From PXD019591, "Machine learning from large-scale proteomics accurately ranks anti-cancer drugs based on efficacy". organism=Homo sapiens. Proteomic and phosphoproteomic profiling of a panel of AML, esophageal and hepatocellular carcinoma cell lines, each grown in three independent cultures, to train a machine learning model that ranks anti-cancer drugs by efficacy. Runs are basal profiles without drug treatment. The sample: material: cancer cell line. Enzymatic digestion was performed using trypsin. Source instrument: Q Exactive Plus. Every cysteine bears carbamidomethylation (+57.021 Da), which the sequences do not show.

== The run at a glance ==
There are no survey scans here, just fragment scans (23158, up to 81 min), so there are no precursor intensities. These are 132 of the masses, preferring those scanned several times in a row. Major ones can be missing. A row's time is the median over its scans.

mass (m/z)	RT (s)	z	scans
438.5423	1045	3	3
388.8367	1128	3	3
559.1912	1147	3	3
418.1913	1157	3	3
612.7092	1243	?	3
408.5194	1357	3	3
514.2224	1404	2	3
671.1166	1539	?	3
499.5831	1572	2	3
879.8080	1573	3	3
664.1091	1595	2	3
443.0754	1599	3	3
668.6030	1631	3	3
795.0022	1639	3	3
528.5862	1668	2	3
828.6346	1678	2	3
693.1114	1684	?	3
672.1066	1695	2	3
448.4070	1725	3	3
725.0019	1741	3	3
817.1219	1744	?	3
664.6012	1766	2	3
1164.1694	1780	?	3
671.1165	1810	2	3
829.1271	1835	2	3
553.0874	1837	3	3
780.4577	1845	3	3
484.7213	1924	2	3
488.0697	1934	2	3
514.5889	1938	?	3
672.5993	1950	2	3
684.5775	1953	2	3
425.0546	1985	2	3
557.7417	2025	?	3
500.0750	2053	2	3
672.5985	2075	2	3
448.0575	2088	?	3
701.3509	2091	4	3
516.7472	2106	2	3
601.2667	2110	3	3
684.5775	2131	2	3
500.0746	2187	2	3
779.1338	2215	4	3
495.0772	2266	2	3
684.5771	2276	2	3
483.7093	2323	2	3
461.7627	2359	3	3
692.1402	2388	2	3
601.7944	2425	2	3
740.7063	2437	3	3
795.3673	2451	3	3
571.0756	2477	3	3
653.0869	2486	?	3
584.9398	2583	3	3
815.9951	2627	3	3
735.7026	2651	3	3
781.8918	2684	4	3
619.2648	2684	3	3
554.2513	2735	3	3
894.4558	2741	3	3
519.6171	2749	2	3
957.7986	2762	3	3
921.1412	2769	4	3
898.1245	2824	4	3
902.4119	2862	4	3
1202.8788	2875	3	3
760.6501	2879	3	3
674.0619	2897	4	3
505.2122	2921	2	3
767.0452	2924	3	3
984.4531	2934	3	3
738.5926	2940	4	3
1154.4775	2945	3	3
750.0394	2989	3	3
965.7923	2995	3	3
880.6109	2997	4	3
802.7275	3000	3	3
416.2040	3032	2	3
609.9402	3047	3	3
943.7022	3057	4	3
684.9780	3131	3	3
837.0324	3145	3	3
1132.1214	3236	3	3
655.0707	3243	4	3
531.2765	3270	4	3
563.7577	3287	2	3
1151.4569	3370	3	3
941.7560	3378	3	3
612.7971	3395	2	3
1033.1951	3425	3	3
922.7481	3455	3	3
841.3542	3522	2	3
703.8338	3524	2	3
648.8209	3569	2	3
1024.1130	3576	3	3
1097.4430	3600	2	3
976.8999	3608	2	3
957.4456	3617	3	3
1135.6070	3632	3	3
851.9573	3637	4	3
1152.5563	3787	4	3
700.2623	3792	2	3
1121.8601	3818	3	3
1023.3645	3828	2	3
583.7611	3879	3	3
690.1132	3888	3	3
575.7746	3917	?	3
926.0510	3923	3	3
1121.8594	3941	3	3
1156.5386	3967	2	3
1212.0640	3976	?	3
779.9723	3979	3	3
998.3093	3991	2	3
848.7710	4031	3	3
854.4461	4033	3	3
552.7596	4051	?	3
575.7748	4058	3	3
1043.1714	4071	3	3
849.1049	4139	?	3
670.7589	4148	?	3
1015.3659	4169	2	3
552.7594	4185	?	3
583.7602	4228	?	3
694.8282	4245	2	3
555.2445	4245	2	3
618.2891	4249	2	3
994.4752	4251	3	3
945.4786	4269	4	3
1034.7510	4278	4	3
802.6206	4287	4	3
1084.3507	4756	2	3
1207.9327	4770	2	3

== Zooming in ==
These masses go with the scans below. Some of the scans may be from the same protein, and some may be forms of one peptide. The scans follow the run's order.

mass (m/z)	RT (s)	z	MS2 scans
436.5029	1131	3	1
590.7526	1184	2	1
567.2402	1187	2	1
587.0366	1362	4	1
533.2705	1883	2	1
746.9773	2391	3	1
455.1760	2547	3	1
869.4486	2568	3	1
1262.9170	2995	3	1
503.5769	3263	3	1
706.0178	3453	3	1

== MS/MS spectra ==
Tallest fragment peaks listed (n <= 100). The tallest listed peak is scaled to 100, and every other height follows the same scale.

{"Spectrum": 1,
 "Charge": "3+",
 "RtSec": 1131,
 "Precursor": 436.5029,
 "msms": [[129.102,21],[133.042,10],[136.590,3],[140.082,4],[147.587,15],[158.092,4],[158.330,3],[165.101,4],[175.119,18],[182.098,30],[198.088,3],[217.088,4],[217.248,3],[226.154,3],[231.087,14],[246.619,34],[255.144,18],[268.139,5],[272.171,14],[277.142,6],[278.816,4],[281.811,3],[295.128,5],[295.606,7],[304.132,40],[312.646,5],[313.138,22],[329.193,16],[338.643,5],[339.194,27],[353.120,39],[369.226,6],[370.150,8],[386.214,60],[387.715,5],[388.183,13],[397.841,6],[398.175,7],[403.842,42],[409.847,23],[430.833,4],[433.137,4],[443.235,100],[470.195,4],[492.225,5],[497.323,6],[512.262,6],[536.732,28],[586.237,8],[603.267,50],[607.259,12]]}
Peaks accounted for: y1 175.119, y2 272.171, y2++ 136.590, y3 329.193, y3++ 165.101, y4 386.214, y5 443.235, y6 603.267, b2++ 147.587, b3++ 231.087, b4++ 295.606, b5++ 353.120, b6++ 433.137, y1-NH3 158.092, y2-NH3 255.144, y6-NH3 586.237, y10-H3PO4++ 536.732, b2-NH3 277.142, b3-H3PO4++ 182.098, b4-H3PO4 492.225, b4-H3PO4++ 246.619, b5-H3PO4 607.259, b5-H3PO4++ 304.132, prec-H3PO4+++ 403.842, prec-NH3+++ 430.833, Imm-C(cam) 133.042
Call: HRS(ph)EDCGGGPR, confident
Protein: Transcription factor 20 (TCF20, Q9UGU0)

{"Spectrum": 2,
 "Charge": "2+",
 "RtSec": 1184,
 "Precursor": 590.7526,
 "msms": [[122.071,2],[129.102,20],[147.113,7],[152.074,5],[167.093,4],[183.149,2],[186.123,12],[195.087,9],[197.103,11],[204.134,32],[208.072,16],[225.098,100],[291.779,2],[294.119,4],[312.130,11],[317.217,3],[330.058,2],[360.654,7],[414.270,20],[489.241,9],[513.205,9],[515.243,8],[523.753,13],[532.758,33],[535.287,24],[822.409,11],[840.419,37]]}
Peaks accounted for: y1 147.113, y2 204.134, y3 317.217, y4 414.270, b2 225.098, b3 312.130, b5 513.205, y1-H2O 129.102, y2-H2O 186.123, b3-H2O 294.119, a2 197.103
Call: SHSSNSS(ph)PIGK, likely; else SHSSNS(ph)SPIGK, unlikely
These differ only in where the modification sits.
Protein: Telomere-associated protein RIF1 (RIF1, Q5UIP0)

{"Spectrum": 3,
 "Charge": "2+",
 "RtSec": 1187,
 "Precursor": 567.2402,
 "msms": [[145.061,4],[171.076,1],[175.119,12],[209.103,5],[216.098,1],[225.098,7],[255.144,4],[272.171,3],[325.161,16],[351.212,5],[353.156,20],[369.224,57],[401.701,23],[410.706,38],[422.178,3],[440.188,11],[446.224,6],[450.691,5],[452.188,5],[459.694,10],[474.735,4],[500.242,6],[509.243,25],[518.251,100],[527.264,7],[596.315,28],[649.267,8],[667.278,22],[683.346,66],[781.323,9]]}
Peaks accounted for: y1 175.119, y2 272.171, y3 369.224, y7 781.323, y8++ 459.694, b2 145.061, b3 216.098, b4 353.156, b5 440.188, y2-NH3 255.144, y3-H2O 351.212, y6-H3PO4 596.315, y7-H3PO4 683.346, y8-H3PO4++ 410.706, y8-H2O++ 450.691, y9-H3PO4++ 446.224, y10-H3PO4++ 474.735, b5-H2O 422.178, b8-H3PO4 667.278, a4 325.161, prec-H3PO4++ 518.251, int AH 209.103, int HS 225.098
Call: SGAHSSAS(ph)PPR, possible; else SGAHSS(ph)ASPPR, possible
These differ only in where the modification sits.
Protein: Negative elongation factor E (NELFE, P18615)

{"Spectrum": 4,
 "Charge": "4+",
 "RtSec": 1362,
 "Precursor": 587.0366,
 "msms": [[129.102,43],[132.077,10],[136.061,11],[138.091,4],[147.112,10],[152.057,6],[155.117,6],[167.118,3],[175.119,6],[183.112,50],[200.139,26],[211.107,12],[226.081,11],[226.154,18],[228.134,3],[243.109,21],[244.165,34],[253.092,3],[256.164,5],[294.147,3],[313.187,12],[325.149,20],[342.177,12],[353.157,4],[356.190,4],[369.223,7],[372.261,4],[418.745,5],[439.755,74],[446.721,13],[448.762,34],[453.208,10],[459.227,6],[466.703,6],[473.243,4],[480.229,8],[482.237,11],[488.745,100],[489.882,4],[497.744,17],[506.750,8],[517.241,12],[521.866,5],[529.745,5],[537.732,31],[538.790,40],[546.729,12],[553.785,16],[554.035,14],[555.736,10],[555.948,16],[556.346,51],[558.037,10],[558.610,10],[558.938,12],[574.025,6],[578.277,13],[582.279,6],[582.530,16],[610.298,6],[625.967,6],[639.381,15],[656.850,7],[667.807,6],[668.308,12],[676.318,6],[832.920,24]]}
Peaks accounted for: y1 147.112, y2 244.165, y3 372.261, y5 556.346, y17+++ 625.967, b2 228.134, b3 342.177, y1-H2O 129.102, y2-H2O 226.154, y6-H3PO4 639.381, y8-NH3++ 488.745, y12-H3PO4++ 656.850, y16-H3PO4++ 832.920, b2-NH3 211.107, b3-NH3 325.149, b4-NH3 453.208, b9-H2O++ 459.227, b12-H2O++ 610.298, b13-H2O++ 667.807, a2 200.139, prec-H2O++++ 582.530, int PSK 313.187, int HNT 353.157, int NQI 356.190
Call: QVNQISGAHNTSDKQT(ph)PSKPK, possible; else QVNQIS(ph)GAHNTSDKQTPSKPK, unlikely; else QVNQISGAHNTS(ph)DKQTPSKPK, unlikely; else QVNQISGAHNT(ph)SDKQTPSKPK, unlikely
These differ only in where the modification sits.
Protein: Denticleless protein homolog (DTL, Q9NZJ0)

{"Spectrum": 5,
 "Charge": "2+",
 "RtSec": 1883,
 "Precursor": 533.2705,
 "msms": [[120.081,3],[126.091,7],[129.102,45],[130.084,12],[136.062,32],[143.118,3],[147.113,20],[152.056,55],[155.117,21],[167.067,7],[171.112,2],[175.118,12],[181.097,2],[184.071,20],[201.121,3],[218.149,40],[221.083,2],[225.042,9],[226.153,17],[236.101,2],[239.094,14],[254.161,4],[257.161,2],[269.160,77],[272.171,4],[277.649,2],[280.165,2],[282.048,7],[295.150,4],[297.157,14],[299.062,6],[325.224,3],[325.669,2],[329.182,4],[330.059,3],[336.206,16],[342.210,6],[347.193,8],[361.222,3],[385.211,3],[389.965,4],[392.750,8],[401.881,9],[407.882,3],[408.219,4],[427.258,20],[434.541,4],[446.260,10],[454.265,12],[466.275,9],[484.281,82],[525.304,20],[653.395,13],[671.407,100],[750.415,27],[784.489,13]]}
Peaks accounted for: y1 147.113, y2 218.149, y3 347.193, y4 446.260, y6 671.407, y6++ 336.206, y7 784.489, y7++ 392.750, b3 282.048, y1-H2O 129.102, y1-NH3 130.084, y2-NH3 201.121, y3-H2O 329.182, y6-H2O 653.395, y8-H3PO4++ 427.258, b3-H3PO4 184.071, b4-H3PO4 297.157, b8-H3PO4 750.415, prec-H3PO4++ 484.281, int PK 226.153, int PKV 325.224, int PKVE 454.265, int PKVEA 525.304
Call: GGS(ph)LPKVEAK, confident
Protein: Nucleophosmin (NPM1, P06748)

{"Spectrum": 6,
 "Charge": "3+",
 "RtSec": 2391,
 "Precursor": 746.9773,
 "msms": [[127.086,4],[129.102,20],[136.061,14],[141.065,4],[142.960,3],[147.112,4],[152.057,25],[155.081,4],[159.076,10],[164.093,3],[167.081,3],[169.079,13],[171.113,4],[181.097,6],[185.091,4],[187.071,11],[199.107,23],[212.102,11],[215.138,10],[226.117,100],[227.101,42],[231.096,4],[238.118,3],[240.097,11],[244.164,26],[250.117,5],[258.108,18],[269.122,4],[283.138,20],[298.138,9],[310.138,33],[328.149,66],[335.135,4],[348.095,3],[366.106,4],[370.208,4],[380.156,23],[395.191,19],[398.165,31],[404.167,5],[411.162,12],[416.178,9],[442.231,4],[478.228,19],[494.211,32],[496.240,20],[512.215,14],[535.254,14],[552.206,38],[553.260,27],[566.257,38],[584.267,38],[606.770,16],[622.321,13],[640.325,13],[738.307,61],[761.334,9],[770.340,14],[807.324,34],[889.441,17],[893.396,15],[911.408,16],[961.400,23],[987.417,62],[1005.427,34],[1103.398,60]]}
Peaks accounted for: y1 147.112, y2 244.164, y3 411.162, y4 512.215, y6 738.307, y9 1103.398, y9++ 552.206, b2 187.071, b3 258.108, b5 416.178, b7 584.267, b10 911.408, y1-H2O 129.102, y6-H3PO4 640.325, y7-H3PO4 807.324, y7-H3PO4++ 404.167, y9-H3PO4 1005.427, b3-H2O 240.097, b5-H2O 398.165, b7-H2O 566.257, b10-H2O 893.396, a2 159.076, int APE 298.138, int PET-H2O 310.138, int PET 328.149, int PTS(ph)-H2O 348.095, int PTS(ph) 366.106, int PAPE 395.191, int PAPET 496.240, int PETPQ 553.260
Call: EGAASPAPETPQPTS(ph)PETS(ph)PK, confident
Protein: Coiled-coil domain-containing protein 9 (CCDC9, Q9Y3X0)

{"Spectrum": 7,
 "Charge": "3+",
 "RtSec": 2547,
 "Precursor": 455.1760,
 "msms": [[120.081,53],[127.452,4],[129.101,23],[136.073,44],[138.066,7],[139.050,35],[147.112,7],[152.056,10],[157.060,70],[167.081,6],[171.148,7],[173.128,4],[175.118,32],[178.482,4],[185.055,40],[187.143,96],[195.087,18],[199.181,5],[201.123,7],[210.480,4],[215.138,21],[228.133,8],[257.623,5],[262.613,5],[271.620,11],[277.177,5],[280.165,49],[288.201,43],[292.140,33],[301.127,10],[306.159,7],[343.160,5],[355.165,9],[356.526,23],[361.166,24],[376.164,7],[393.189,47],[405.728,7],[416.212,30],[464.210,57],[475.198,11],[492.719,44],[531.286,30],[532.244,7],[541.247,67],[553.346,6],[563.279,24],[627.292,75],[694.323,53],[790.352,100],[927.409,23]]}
Peaks accounted for: y1 175.118, y2 306.159, y3 393.189, y5 627.292, y6 790.352, y7 927.409, y7++ 464.210, y8++ 492.719, y9++ 541.247, y9+++ 361.166, y3-NH3 376.164, y9-H2O++ 532.244, b2-H3PO4 185.055, int GH 195.087, int PGH 292.140, int HY 301.127, Imm-F 120.081, Imm-Y 136.073
Call: S(ph)DPGHYSFSMR, confident
Protein: Proteasome subunit beta type-8 (PSMB8, P28062)

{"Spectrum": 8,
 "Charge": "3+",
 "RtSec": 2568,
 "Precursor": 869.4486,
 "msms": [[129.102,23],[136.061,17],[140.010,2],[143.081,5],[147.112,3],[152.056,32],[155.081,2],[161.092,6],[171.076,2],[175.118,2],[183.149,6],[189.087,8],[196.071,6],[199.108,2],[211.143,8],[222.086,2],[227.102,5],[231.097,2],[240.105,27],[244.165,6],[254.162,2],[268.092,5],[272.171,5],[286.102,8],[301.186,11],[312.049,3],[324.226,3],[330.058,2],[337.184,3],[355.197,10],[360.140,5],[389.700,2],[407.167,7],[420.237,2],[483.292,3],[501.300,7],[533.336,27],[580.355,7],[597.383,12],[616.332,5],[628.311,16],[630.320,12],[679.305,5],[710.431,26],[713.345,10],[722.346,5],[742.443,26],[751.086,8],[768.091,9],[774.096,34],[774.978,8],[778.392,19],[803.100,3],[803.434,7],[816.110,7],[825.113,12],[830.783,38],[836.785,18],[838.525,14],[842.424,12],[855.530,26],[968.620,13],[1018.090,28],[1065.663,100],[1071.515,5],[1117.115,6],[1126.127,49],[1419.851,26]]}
Peaks accounted for: y1 147.112, y2 244.165, y3 301.186, y5 501.300, y7 742.443, y8 855.530, y9 968.620, y10 1065.663, y10++ 533.336, y11++ 597.383, y13 1419.851, y13++ 710.431, y15++ 838.525, y18++ 1018.090, y20++ 1126.127, y20+++ 751.086, b2 189.087, y1-H2O 129.102, y5-H2O 483.292, y20-H2O++ 1117.115, b2-H2O 171.076, b13-H3PO4++ 722.346, a2 161.092, prec-H3PO4+++ 836.785, int GP 155.081, int PL-CO 183.149, int PE-CO 199.108, int PL 211.143, int PE 227.102, int ET 231.097, int PLI 324.226, int KPE-H2O 337.184, int KPE 355.197, int ETE 360.140
Call: TSS(ph)SETEEKKPEKPLILQSLGPK, possible; else TSSS(ph)ETEEKKPEKPLILQSLGPK, unlikely; else T(ph)SSSETEEKKPEKPLILQSLGPK, unlikely; else TS(ph)SSETEEKKPEKPLILQSLGPK, unlikely
These differ only in where the modification sits.
Protein: CD2-associated protein (CD2AP, Q9Y5K6)

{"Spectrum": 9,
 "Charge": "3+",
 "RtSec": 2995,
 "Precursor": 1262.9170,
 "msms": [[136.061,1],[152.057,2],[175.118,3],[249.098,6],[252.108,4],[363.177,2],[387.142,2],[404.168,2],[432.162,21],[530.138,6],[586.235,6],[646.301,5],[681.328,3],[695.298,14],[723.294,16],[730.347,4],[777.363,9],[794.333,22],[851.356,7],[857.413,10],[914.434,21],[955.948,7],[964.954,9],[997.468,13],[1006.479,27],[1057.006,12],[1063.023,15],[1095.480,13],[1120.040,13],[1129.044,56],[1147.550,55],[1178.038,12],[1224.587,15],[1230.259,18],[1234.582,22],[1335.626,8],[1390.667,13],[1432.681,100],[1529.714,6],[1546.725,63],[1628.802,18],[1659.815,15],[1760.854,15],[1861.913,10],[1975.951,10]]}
Peaks accounted for: y1 175.118, y7 777.363, y11 1147.550, y12 1234.582, y13 1335.626, y14 1432.681, y15 1546.725, y16 1659.815, y17 1760.854, y18 1861.913, y19 1975.951, y20++ 1057.006, b2 249.098, b4 530.138, b22++ 1178.038, b4-H3PO4 432.162, b6-H3PO4 586.235, b7-H3PO4 723.294, b8-H3PO4 794.333, b9-H3PO4 851.356, b11-H3PO4 1095.480, b13-H3PO4++ 646.301, b14-H3PO4 1390.667, b17-H3PO4++ 857.413, b18-H3PO4++ 914.434, b19-H3PO4++ 964.954, b22-H3PO4++ 1129.044, prec-H3PO4+++ 1230.259, int HN 252.108, int PGHA 363.177
Call: (pyro)-QHS(ph)NPGHAGPFPVVSVHNTTINPTSPTTATMANANR, confident
Protein: E3 ubiquitin-protein ligase TRIM33 (TRIM33, Q9UPN9)

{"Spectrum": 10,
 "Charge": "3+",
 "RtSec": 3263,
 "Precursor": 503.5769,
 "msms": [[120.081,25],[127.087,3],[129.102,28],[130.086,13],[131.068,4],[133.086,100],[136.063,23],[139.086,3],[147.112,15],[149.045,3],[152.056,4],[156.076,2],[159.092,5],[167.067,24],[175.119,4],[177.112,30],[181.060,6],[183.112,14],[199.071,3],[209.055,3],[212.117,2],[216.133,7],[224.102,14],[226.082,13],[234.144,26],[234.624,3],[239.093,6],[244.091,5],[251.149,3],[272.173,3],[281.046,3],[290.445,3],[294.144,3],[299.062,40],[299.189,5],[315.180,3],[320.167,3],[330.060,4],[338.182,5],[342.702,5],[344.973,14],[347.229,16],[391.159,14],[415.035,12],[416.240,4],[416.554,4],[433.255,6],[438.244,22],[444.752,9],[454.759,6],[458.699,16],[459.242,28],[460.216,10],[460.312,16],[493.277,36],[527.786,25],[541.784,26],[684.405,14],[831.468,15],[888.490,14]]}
Peaks accounted for: y1 147.112, y2 234.144, y3 347.229, y4 460.312, y5++ 299.189, y6 684.405, y6++ 342.702, y7 831.468, y7++ 416.240, y8 888.490, y8++ 444.752, y9++ 493.277, b2 244.091, y1-H2O 129.102, y1-NH3 130.086, y2-H2O 216.133, y10-H3PO4++ 527.786, b2-H2O 226.082, int SHL 338.182, Imm-F 120.081
Call: ENLS(ph)PGFSHLLSK, confident
Protein: M-phase phosphoprotein 9 (MPHOSPH9, Q99550)

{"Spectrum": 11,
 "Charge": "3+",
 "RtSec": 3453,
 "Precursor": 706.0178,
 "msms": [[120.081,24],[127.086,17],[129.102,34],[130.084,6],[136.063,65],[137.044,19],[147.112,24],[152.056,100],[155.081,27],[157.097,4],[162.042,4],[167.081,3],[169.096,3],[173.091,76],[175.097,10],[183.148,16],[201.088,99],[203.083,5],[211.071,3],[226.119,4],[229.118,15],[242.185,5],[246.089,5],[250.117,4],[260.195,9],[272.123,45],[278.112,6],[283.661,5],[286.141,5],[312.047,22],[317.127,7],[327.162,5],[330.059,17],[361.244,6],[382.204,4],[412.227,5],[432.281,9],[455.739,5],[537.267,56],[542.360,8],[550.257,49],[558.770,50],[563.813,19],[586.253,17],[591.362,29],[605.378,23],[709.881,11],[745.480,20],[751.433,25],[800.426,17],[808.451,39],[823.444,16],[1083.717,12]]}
Peaks accounted for: y1 147.112, y2 260.195, y3 361.244, y4 432.281, y7 745.480, y10 1083.717, y10++ 542.360, y14++ 800.426, b2 201.088, b3 272.123, y1-H2O 129.102, y2-H2O 242.185, y12-H3PO4++ 605.378, y13-H2O++ 709.881, y14-H3PO4++ 751.433, y15-H3PO4++ 808.451, a2 173.091, int AMN 317.127
Call: AEAMNYEGS(ph)PIKVTLATLK, confident
Protein: Nucleophosmin (NPM1, P06748)

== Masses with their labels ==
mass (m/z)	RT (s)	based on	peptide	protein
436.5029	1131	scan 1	HRS(ph)EDCGGGPR	TCF20
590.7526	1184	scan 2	SHSSNSS(ph)PIGK (site uncertain)	RIF1
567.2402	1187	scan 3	SGAHSSAS(ph)PPR (site uncertain)	NELFE
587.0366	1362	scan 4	QVNQISGAHNTSDKQT(ph)PSKPK (site uncertain)	DTL
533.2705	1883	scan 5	GGS(ph)LPKVEAK	NPM1
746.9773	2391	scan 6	EGAASPAPETPQPTS(ph)PETS(ph)PK	CCDC9
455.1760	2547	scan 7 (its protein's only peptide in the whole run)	S(ph)DPGHYSFSMR	PSMB8 (rests on one peptide)
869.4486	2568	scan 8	TSS(ph)SETEEKKPEKPLILQSLGPK (site uncertain)	CD2AP
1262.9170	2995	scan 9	(pyro)-QHS(ph)NPGHAGPFPVVSVHNTTINPTSPTTATMANANR	TRIM33
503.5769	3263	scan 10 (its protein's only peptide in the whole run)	ENLS(ph)PGFSHLLSK	MPHOSPH9 (rests on one peptide)
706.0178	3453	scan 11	AEAMNYEGS(ph)PIKVTLATLK	NPM1

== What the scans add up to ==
- Scans 5 and 11: 2 peptides of Nucleophosmin (NPM1, P06748). These scans cover residues 62-80 and 258-267 of its 294 residues.